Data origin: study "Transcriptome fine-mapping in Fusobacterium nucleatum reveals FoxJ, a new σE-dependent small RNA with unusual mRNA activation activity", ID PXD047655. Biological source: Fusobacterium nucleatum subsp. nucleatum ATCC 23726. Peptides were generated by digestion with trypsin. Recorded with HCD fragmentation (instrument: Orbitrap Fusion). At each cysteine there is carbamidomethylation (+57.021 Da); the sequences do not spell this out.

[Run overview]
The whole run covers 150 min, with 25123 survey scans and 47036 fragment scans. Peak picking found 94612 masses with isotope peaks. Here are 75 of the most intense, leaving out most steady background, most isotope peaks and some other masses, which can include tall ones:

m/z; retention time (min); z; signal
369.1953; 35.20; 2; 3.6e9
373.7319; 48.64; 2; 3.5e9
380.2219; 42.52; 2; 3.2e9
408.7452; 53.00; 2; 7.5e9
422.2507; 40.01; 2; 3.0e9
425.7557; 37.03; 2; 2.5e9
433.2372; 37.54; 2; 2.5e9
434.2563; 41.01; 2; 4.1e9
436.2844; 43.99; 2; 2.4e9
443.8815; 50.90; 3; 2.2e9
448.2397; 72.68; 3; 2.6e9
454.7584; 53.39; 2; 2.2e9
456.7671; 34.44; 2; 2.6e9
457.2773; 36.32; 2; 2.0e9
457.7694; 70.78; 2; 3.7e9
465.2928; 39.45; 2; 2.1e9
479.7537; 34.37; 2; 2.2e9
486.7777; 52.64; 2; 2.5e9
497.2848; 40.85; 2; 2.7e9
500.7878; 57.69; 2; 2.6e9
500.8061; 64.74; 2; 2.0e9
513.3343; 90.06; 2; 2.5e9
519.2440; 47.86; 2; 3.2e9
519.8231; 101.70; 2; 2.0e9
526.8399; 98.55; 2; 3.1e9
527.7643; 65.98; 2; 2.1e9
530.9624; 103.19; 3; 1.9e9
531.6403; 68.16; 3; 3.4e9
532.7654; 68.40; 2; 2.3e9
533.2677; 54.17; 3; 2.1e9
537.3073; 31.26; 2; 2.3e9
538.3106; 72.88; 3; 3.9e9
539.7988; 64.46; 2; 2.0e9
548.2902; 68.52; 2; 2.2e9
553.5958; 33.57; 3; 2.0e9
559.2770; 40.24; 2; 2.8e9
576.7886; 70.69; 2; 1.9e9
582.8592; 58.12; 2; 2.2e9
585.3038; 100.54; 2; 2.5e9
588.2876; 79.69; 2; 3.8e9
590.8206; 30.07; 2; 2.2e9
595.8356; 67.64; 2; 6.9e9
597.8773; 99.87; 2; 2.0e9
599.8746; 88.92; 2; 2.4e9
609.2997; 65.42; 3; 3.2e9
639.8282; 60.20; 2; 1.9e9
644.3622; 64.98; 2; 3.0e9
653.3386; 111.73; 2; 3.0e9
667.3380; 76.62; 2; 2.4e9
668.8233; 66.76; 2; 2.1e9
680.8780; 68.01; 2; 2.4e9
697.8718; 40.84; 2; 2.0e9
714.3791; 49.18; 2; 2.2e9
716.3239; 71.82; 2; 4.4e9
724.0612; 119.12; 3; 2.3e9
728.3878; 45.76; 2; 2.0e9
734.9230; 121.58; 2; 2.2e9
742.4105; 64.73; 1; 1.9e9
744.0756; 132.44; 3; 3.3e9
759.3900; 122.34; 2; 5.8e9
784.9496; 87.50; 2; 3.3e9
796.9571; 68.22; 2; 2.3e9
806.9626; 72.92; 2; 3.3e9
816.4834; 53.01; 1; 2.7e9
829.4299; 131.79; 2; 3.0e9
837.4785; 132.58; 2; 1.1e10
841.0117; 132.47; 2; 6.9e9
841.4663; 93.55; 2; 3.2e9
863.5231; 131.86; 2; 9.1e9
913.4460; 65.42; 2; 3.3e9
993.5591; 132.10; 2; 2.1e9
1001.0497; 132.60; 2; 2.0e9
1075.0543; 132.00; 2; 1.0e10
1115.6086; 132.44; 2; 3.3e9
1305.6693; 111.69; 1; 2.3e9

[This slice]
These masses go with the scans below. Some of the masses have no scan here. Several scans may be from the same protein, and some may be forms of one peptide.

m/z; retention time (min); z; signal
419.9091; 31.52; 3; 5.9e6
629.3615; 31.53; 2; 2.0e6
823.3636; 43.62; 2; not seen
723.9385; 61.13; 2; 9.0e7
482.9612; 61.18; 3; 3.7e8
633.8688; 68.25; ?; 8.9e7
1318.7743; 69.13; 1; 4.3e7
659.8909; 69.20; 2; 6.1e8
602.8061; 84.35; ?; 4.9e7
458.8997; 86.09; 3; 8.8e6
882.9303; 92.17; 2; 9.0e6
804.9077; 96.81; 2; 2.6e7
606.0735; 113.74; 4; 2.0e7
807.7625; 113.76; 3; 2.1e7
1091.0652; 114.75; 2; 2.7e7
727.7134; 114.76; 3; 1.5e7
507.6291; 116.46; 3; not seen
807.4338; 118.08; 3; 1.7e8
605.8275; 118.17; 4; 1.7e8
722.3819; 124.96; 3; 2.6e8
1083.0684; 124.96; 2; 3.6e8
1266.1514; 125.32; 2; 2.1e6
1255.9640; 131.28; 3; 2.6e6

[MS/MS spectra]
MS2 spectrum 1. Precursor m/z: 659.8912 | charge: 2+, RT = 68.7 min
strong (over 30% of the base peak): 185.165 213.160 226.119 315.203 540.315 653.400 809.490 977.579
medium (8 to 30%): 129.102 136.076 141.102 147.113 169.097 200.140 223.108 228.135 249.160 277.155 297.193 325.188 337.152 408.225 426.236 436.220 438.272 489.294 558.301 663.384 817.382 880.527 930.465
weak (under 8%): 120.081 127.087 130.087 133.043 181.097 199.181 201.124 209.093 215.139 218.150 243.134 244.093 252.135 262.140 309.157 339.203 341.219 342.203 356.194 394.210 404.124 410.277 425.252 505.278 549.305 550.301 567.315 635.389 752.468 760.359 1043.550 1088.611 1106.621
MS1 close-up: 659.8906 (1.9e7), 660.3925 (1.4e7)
Peak identities:
129.102	y1-18
130.087	y1-17
141.102	internal PA-28
147.113	y1
169.097	internal PA
185.165	a2
200.140	y2-18
201.124	y2-17
213.160	b2
215.139	internal IE-28
218.150	y2
226.119	internal PQ
228.135	internal AGV
243.134	internal IE
297.193	y3-18
315.203	y3
325.188	internal PAGV
339.203	internal LPQ
341.219	internal AGVL
342.203	b3
394.210	internal PQPA
425.252	y4-18
426.236	y4-17
438.272	internal VLPQ
489.294	y10(2+)
540.315	y5
549.305	b6-18
567.315	b6
653.400	y6
752.468	y7
809.490	y8
880.527	y9
977.579	y10
1088.611	y11-18
1106.621	y11
Candidate sequences:
* VIEPAGVLPQPAK (confidence 0.99)
Source protein: L-erythro-3,5-diaminohexanoate dehydrogenase (kdd, Q8RHX3)

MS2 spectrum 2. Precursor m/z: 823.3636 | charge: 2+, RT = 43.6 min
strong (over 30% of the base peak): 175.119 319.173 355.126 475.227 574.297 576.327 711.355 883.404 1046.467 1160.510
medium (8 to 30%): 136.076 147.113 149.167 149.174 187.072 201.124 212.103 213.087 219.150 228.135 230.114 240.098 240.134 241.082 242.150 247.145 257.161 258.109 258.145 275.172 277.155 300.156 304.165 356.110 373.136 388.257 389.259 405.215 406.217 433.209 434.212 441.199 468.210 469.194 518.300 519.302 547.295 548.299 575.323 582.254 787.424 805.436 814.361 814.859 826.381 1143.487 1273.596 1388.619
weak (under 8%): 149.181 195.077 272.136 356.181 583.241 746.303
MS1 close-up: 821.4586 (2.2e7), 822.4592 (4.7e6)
Peak identities:
136.076	imm. Y
175.119	y1
228.135	internal LN
230.114	a2
240.098	b2-18
241.082	b2-17
258.109	b2
304.165	y2
355.126	b3-18
356.110	b3-17
373.136	b3
468.210	b4-18
469.194	b4-17
475.227	y4
574.297	y5
582.254	b5-18
583.241	b5-17
711.355	y6
746.303	b6-17
814.361	precursor-18(2+)
814.859	precursor-17(2+)
826.381	y7
883.404	y8
1046.467	y9
1143.487	y10-17
1160.510	y10
1273.596	y11
1388.619	y12
Candidate sequences:
* QEDLNYGDHVGNER (confidence 0.99)
Source protein: Acyl-CoA thioester hydrolase, YbgC/YbaW family (HMPREF0397_0978, D5RCP3)

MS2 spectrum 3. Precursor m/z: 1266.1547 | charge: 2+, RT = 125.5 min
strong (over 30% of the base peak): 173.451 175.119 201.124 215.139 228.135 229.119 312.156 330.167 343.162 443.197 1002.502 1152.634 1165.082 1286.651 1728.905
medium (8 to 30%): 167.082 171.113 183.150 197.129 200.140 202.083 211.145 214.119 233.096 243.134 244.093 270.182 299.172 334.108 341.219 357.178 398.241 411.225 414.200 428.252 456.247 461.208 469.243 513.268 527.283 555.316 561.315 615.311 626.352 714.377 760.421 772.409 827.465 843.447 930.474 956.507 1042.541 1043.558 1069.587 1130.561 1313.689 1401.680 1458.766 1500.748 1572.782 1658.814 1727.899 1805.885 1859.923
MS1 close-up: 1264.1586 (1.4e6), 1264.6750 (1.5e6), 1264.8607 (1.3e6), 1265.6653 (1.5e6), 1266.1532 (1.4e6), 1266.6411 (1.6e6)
Peak identities:
175.119	y1
201.124	a2
229.119	b2
312.156	b3-18
330.167	b3
443.197	b4-18
461.208	b4
760.421	y6
1152.634	y10
Candidate sequences:
* DITMIVGNGYTVDHAAITLEELR (confidence 0.85)
Source protein: L-erythro-3,5-diaminohexanoate dehydrogenase (kdd, Q8RHX3)

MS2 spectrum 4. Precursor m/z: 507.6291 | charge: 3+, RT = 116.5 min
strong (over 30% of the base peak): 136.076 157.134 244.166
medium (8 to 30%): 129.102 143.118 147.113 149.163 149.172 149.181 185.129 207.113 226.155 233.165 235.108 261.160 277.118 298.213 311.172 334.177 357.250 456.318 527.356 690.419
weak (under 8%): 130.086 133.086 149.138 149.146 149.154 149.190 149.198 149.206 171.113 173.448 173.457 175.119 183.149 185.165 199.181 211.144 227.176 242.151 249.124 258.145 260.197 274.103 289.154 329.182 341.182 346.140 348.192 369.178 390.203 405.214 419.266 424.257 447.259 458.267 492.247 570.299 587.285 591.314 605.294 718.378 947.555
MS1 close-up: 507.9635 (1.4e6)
Peak identities:
129.102	y1-18
130.086	y1-17
136.076	imm. Y
143.118	internal GI-28
147.113	y1
157.134	a2
171.113	internal GI
183.149	internal LP-28
185.129	b2
199.181	internal IL-28
207.113	internal YA-28
211.144	internal LP
226.155	y2-18
227.176	internal IL
233.165	internal LF-28
235.108	internal YA
244.166	y2
249.124	internal FE-28
258.145	internal SGI
261.160	internal LF
274.103	internal ESG
277.118	internal FE
298.213	b3
334.177	internal GIY
348.192	internal IYA
357.250	y3
390.203	internal LFE
405.214	internal GIYA
447.259	internal IYAV
456.318	y4
527.356	y5
690.419	y6
718.378	b7
947.555	y9
Candidate sequences:
* AILFESGIYAVLPK (confidence 0.99)
Source protein: L-erythro-3,5-diaminohexanoate dehydrogenase (kdd, Q8RHX3)

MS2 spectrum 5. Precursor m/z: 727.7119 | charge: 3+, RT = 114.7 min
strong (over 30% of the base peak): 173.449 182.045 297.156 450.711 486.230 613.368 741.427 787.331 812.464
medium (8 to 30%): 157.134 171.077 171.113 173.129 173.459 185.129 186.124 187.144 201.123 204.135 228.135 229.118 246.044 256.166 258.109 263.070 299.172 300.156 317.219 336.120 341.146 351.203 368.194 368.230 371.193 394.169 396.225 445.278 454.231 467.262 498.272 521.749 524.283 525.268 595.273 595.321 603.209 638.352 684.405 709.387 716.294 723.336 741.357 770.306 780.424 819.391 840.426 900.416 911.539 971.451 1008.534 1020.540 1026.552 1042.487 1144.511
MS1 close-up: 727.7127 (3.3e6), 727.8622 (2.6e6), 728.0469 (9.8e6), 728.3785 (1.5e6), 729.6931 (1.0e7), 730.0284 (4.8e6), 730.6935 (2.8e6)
Peak identities:
157.134	internal LA-28
171.113	internal VA
185.129	internal LA
201.123	y2-17
228.135	internal NL
229.118	internal LD
256.166	internal ALA
263.070	b2
297.156	internal PAQ
299.172	internal NLA
300.156	internal ALD
317.219	y3
341.146	internal PEN
368.194	internal APAQ
371.193	internal AALD
396.225	internal PAQV
445.278	y4
454.231	internal PENL
467.262	internal PAQVA
525.268	internal PENLA
603.209	b5
613.368	y6
638.352	internal PENLAL
684.405	y7
716.294	b6
723.336	b7-64
741.427	y8
770.306	b7-17
787.331	b7
812.464	y9
900.416	b8
911.539	y10
971.451	b9
1026.552	y11
1042.487	b10
Candidate sequences:
* DM(ox)PENLALAALDVAGAPAQVAK (confidence 0.99)
Source protein: L-erythro-3,5-diaminohexanoate dehydrogenase (kdd, Q8RHX3)

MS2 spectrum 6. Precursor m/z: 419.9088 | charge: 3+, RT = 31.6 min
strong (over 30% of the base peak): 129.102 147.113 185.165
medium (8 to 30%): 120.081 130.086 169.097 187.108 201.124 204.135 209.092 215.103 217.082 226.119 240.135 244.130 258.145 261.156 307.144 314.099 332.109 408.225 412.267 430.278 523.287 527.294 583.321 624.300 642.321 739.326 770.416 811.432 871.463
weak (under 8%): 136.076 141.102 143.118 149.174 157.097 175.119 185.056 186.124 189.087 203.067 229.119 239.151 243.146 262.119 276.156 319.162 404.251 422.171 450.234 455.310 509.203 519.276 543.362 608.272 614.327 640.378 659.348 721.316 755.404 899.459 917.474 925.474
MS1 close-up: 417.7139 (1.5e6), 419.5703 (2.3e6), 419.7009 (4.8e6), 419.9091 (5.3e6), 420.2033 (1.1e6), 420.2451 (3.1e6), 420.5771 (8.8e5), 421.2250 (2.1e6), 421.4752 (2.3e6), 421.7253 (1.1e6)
Peak identities:
129.102	y1-18
130.086	y1-17
147.113	y1
185.165	a2
258.145	y2-18
276.156	y2
404.251	y3
412.267	internal GVVR
519.276	y4
523.287	y9(2+)
871.463	y7-18
Candidate sequences:
* VIGVVRN(deam)DKEK (confidence 0.85)
Source protein: L-erythro-3,5-diaminohexanoate dehydrogenase (kdd, Q8RHX3)

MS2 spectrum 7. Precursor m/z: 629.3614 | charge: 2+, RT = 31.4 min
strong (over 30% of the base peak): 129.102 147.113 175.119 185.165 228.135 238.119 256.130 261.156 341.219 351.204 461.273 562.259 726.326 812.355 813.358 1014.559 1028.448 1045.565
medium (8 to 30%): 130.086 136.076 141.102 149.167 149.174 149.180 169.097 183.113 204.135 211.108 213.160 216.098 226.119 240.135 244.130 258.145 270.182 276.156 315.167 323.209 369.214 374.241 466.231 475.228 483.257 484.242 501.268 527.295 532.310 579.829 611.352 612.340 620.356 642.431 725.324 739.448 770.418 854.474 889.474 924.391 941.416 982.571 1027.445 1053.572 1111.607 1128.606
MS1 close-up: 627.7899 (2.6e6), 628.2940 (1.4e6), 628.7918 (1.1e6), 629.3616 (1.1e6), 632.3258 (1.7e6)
Peak identities:
129.102	y1-18
130.086	y1-17
147.113	y1
185.165	a2
213.160	b2
258.145	y2-18
270.182	b3
276.156	y2
501.268	y4-18
579.829	y10(2+)
620.356	precursor-18(2+)
739.448	b7
854.474	b8
889.474	y7
982.571	b9
1045.565	y9
1111.607	b10
Candidate sequences:
* VIGVVRN(deam)DKEK (confidence 0.99)
Source protein: L-erythro-3,5-diaminohexanoate dehydrogenase (kdd, Q8RHX3)

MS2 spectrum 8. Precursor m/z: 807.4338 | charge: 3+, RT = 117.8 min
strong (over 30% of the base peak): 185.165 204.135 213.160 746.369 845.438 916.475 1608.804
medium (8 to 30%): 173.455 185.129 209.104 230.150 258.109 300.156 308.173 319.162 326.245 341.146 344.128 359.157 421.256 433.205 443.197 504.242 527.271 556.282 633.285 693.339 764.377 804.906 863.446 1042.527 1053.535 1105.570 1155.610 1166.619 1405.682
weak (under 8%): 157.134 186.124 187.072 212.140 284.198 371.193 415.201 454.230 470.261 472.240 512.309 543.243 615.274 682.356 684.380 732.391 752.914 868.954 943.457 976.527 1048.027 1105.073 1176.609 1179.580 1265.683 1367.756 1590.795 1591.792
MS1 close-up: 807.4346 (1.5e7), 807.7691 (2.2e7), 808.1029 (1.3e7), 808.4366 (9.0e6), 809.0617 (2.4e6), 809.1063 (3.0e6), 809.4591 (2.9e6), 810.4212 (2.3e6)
Peak identities:
157.134	internal IA-28
185.129	internal IA
185.165	a2
186.124	y2-18
187.072	internal AD
204.135	y2
209.104	internal HA
212.140	internal TK-18
213.160	b2
230.150	internal TK
258.109	internal ADA
284.198	internal VIA
300.156	internal IAD
308.173	internal HAV
319.162	y3
326.245	b3
344.128	internal PMD
359.157	internal ADAT
371.193	internal IADA
421.256	internal VLHA
433.205	y4
443.197	internal PMDV
504.242	y5
512.309	b5
527.271	y10(2+)
556.282	internal PMDVL
615.274	y6-18
633.285	y6
693.339	internal PMDVLH
746.369	y7
752.914	b14(2+)
804.906	y15(2+)
845.438	y8
868.954	y16(2+)
916.475	y9
1048.027	y20(2+)
1053.535	y10
1155.610	b11
1166.619	y11
1265.683	y12
1367.756	b13
1590.795	y15-18
1591.792	y15-17
1608.804	y15
Candidate sequences:
* IVIADATKPMDVLHAVLEANDGK (confidence 0.99)
Source protein: a variant or close relative of L-erythro-3,5-diaminohexanoate dehydrogenase (kdd, Q8RHX3)

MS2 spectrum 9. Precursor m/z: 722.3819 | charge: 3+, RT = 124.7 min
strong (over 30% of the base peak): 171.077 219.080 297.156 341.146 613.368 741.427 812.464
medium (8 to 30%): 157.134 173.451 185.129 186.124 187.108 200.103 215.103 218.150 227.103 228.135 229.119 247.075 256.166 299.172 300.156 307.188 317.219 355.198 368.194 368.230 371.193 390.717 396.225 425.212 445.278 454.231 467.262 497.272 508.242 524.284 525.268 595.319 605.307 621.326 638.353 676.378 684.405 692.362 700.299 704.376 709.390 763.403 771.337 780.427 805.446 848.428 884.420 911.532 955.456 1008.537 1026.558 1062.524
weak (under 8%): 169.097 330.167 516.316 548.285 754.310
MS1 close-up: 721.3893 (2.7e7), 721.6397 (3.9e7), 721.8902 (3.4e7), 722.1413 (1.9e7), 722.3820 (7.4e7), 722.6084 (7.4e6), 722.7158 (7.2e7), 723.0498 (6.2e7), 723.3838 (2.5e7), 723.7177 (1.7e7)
Compared with scan 5, the neutral mass is about 15.99 Da lighter. Recurring here: scan 5's y3, y4, y6, y7, y8, y9, y10 and y11. Moved by the same mass: scan 5's b2 to 247.075, b6 to 700.299, b7 to 771.337, b8 to 884.420, b9 to 955.456.
Peak identities:
157.134	internal LA-28
169.097	internal AP
185.129	internal LA
187.108	internal DV-28
200.103	internal AQ
215.103	internal DV
218.150	y2
219.080	a2
227.103	internal PE
228.135	internal NL
229.119	internal LD
247.075	b2
256.166	internal ALA
297.156	internal PAQ
299.172	internal NLA
300.156	internal ALD
307.188	y6(2+)
317.219	y3
341.146	internal PEN
368.194	internal APAQ
371.193	internal AALD
396.225	internal PAQV
445.278	y4
454.231	internal PENL
467.262	internal PAQVA
516.316	y5
525.268	internal PENLA
613.368	y6
638.353	internal PENLAL
684.405	y7
700.299	b6
741.427	y8
754.310	b7-17
771.337	b7
812.464	y9
884.420	b8
911.532	y10
955.456	b9
1026.558	y11
Candidate sequences:
* DMPENLALAALDVAGAPAQVAK (confidence 0.99)
Source protein: L-erythro-3,5-diaminohexanoate dehydrogenase (kdd, Q8RHX3)
Probably mixed in: LRYDGVSGVDVLTDLAQFKPLGIYDK, 4+, precursor 721.39. Ions: b4 548.285, b5 605.307, b6 704.376, y7 805.446, b8 848.428, b10 1062.524

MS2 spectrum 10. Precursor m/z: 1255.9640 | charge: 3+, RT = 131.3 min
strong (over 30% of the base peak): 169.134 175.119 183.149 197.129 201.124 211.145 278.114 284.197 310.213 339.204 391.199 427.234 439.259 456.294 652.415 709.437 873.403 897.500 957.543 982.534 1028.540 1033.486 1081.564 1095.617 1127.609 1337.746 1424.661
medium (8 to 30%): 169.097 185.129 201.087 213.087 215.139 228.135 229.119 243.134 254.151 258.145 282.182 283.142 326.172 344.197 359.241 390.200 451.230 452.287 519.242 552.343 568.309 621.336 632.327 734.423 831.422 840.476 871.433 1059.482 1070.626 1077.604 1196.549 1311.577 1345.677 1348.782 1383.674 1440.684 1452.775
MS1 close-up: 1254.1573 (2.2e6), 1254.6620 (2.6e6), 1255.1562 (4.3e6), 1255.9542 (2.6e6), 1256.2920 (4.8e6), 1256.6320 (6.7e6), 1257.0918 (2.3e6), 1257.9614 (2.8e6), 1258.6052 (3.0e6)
Peak identities:
258.145	y2-18
284.197	b3
390.200	y3
519.242	y4
632.327	y5
831.422	y7
982.534	b11
1033.486	y9
1077.604	b12-18
1095.617	b12
1196.549	y10
1311.577	y11
1383.674	y25-17(2+)
1424.661	y12
Candidate sequences:
* LLGLASGGGQQIPVFTALGAECTVLDYSDAQLENEK with an M+1 precursor (confidence 0.90)
Source protein: Methyltransferase domain protein (HMPREF0397_1776, D5REZ1)

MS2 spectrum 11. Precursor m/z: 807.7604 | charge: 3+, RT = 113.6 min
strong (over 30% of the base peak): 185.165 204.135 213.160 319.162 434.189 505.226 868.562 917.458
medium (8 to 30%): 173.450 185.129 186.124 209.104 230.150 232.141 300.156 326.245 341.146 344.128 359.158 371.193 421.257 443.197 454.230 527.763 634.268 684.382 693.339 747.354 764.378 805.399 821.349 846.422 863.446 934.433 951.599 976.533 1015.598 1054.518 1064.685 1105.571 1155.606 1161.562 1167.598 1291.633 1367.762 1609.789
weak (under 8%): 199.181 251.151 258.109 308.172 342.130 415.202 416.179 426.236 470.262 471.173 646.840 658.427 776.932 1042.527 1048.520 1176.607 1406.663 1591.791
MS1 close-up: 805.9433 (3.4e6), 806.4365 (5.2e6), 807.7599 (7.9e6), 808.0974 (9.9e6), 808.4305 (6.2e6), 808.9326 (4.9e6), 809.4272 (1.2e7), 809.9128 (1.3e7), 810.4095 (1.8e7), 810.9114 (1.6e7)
Compared with scan 8, the neutral mass is about 0.98 Da heavier. Shared peaks include that scan's b2, b3, b11, b13, y2 and y3. Moved by the same mass: scan 8's y4 to 434.189, y5 to 505.226, y6 to 634.268, y7 to 747.354, y8 to 846.422.
Peak identities:
185.129	internal IA
185.165	a2
186.124	y2-18
204.135	y2
209.104	internal HA
213.160	b2
230.150	internal TK
251.151	internal LH
258.109	internal ADA
300.156	internal IAD
308.172	internal HAV
319.162	y3
326.245	b3
344.128	internal PMD
359.158	internal ADAT
371.193	internal IADA
415.202	y8-17(2+)
416.179	y4-18
421.257	internal VLHA
434.189	y4
443.197	internal PMDV
505.226	y5
527.763	y10(2+)
634.268	y6
693.339	internal PMDVLH
747.354	y7
805.399	y15(2+)
846.422	y8
917.458	y9
1048.520	y20(2+)
1054.518	y10
1155.606	b11
1167.598	y11
1367.762	b13
1591.791	y15-18
1609.789	y15
Candidate sequences:
* IVIADATKPMDVLHAVLEAN(deam)DGK (confidence 0.99)
Source protein: a variant or close relative of L-erythro-3,5-diaminohexanoate dehydrogenase (kdd, Q8RHX3)

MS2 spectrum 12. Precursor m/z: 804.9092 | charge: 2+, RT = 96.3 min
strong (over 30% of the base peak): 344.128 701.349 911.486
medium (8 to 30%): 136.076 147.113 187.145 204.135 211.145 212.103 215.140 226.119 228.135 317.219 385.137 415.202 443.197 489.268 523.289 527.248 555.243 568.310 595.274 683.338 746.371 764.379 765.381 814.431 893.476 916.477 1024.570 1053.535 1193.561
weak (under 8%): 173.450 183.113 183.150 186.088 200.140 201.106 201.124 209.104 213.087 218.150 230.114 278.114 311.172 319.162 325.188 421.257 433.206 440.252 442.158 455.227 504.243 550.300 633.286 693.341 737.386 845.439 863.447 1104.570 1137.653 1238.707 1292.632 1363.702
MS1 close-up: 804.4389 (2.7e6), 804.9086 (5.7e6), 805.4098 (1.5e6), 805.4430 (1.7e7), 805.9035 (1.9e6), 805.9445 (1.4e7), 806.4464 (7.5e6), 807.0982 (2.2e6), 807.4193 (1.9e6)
Compared with scan 8, this peptide measures about 811.48 Da lighter. The peaks in common include that scan's y3, y4, y5, y6, y7, y8, y9 and y10. Moved by the same mass: that scan's b11 to 344.128 (b3 here).
Peak identities:
147.113	y1
201.106	a2
204.135	y2
319.162	y3
344.128	b3
415.202	a4
421.257	internal VLHA
433.206	y4
443.197	b4
504.243	y5
633.286	y6
693.341	b6
746.371	y7
764.379	b7
845.439	y8
863.447	b8
916.477	y9
1053.535	y10
1363.702	y13-17
Candidate sequences:
* PMDVLHAVLEANDGK (confidence 0.99)
Source protein: a variant or close relative of L-erythro-3,5-diaminohexanoate dehydrogenase (kdd, Q8RHX3)

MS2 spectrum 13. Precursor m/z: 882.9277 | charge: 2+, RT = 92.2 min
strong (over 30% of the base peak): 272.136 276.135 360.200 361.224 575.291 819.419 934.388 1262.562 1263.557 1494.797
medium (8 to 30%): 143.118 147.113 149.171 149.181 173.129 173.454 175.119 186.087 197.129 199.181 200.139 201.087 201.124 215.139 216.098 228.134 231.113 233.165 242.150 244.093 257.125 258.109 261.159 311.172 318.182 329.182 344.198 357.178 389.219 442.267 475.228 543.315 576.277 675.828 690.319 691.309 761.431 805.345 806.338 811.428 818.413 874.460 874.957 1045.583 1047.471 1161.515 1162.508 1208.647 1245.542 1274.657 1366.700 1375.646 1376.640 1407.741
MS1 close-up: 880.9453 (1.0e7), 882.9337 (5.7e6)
Peak identities:
175.119	y1
186.087	internal GAG
276.135	b3
311.172	internal LTN-18
318.182	internal GFI
329.182	internal LTN
357.178	internal NIE
360.200	y4
361.224	a4
389.219	b4
442.267	internal ILTN
575.291	y6
690.319	y7
805.345	y8
934.388	y9
1047.471	y10
1161.515	y11
1162.508	y11 13C
1245.542	y12-17
1262.562	y12
1263.557	y12 13C
1375.646	y13
1376.640	y13 13C
Candidate sequences:
* AGFILTNIEDDTNGAGR with an M+1 precursor (confidence 0.85)
Source protein: Methyltransferase domain protein (HMPREF0397_1776, D5REZ1)

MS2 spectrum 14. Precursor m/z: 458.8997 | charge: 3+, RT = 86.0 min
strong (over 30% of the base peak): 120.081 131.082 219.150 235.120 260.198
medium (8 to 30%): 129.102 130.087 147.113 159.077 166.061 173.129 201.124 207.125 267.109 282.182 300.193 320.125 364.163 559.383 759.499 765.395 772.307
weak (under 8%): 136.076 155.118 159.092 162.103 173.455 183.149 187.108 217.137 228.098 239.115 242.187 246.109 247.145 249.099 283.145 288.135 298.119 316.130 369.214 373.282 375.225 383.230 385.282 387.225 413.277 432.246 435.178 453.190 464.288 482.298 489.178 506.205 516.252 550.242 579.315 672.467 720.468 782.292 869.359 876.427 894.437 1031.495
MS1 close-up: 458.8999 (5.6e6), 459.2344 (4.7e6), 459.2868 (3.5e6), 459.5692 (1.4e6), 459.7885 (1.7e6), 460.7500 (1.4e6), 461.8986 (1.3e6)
Peak identities:
120.081	imm. F
129.102	y1-18
130.087	y1-17
147.113	y1
159.092	imm. W
207.125	internal PH-28
219.150	a2
235.120	internal PH
239.115	internal HE-28
242.187	y2-18
247.145	b2
249.099	internal HE-18
260.198	y2
267.109	internal HE
288.135	internal EW-28
298.119	internal EW-18
316.130	internal EW
320.125	internal FGD
364.163	internal PHE
375.225	y3
432.246	y4
435.178	internal HEW-18
453.190	internal HEW
506.205	internal WFGD
516.252	y8(2+)
550.242	internal PHEW
579.315	y5
765.395	y6
876.427	y7-18
894.437	y7
1031.495	y8
Candidate sequences:
* FVPHEWFGDLK (confidence 0.99)
Source protein: Methyltransferase domain protein (HMPREF0397_1776, D5REZ1)
Probably mixed in: SASIVSLLK, 2+, precursor 459.29. Ions: b2 159.077, b3 246.109, y3 373.282, y5 559.383, y6 672.467, y7 759.499

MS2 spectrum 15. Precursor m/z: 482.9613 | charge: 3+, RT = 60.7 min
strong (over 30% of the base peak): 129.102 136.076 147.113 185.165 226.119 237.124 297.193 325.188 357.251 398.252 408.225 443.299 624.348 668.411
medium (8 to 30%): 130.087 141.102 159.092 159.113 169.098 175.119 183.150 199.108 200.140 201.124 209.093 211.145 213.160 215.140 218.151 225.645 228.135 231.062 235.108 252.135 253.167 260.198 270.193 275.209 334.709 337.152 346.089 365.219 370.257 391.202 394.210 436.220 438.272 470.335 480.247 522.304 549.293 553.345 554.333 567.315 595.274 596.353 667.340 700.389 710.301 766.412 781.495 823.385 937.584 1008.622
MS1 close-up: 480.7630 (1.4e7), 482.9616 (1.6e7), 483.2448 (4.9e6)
Relative to scan 1, the neutral mass is about 128.09 Da heavier. Recurring here: that scan's b2, b6 and y1. Shifted by that mass: that scan's y3 to 443.299 (y4 here), y5 to 668.411 (y6 here), y6 to 781.495 (y7 here), y8 to 937.584 (y9 here), y9 to 1008.622 (y10 here).
Peak identities:
129.102	y1-18
130.087	y1-17
147.113	y1
185.165	a2
213.160	b2
226.119	internal PAG
228.135	internal AGV
275.209	y2
297.193	internal PAK
325.188	internal PAGV
334.709	y6(2+)
394.210	internal PQPA
438.272	internal VLPQ
443.299	y4
522.304	internal PQPAK
553.345	y11(2+)
554.333	y5-17
567.315	b6
668.411	y6
781.495	y7
937.584	y9
1008.622	y10
Candidate sequences:
* VIEPAGVLPQPAKK (confidence 0.99)
Source protein: L-erythro-3,5-diaminohexanoate dehydrogenase (kdd, Q8RHX3)

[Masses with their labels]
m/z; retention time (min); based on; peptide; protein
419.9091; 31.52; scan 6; VIGVVRN(deam)DKEK; kdd
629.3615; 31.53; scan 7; VIGVVRN(deam)DKEK; kdd
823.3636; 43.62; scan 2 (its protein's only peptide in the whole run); QEDLNYGDHVGNER; Acyl-CoA thioester hydrolase, YbgC/YbaW family (D5RCP3) (rests on one peptide)
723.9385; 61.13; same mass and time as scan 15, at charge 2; VIEPAGVLPQPAKK; kdd
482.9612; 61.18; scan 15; VIEPAGVLPQPAKK; kdd
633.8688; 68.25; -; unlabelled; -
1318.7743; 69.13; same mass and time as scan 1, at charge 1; VIEPAGVLPQPAK; kdd
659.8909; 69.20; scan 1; VIEPAGVLPQPAK; kdd
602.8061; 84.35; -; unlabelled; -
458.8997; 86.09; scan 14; FVPHEWFGDLK; Methyltransferase domain protein (D5REZ1)
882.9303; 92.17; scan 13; AGFILTNIEDDTNGAGR with an M+1 precursor; Methyltransferase domain protein (D5REZ1)
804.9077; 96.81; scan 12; PMDVLHAVLEANDGK; a variant or close relative of kdd
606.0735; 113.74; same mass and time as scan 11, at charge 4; IVIADATKPMDVLHAVLEAN(deam)DGK; a variant or close relative of kdd
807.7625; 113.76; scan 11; IVIADATKPMDVLHAVLEAN(deam)DGK; a variant or close relative of kdd
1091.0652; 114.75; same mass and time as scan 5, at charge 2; DM(ox)PENLALAALDVAGAPAQVAK; kdd
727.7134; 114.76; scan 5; DM(ox)PENLALAALDVAGAPAQVAK; kdd
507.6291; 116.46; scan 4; AILFESGIYAVLPK; kdd
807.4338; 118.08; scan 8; IVIADATKPMDVLHAVLEANDGK; a variant or close relative of kdd
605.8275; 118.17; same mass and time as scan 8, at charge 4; IVIADATKPMDVLHAVLEANDGK; a variant or close relative of kdd
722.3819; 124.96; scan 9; DMPENLALAALDVAGAPAQVAK; kdd
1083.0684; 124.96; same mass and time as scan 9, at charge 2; DMPENLALAALDVAGAPAQVAK; kdd
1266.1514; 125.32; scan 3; DITMIVGNGYTVDHAAITLEELR; kdd
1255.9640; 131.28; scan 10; LLGLASGGGQQIPVFTALGAECTVLDYSDAQLENEK with an M+1 precursor; Methyltransferase domain protein (D5REZ1)

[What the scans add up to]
- Scans 1, 3, 4, 5, 6, 7, 8, 9, 11, 12 and 15: 8 peptides of L-erythro-3,5-diaminohexanoate dehydrogenase (kdd, Q8RHX3) or of its close relatives.
- Scans 10, 13 and 14: 3 peptides of Methyltransferase domain protein (HMPREF0397_1776, D5REZ1). These scans cover residues 48-58, 62-97 and 217-233 of its 249 residues.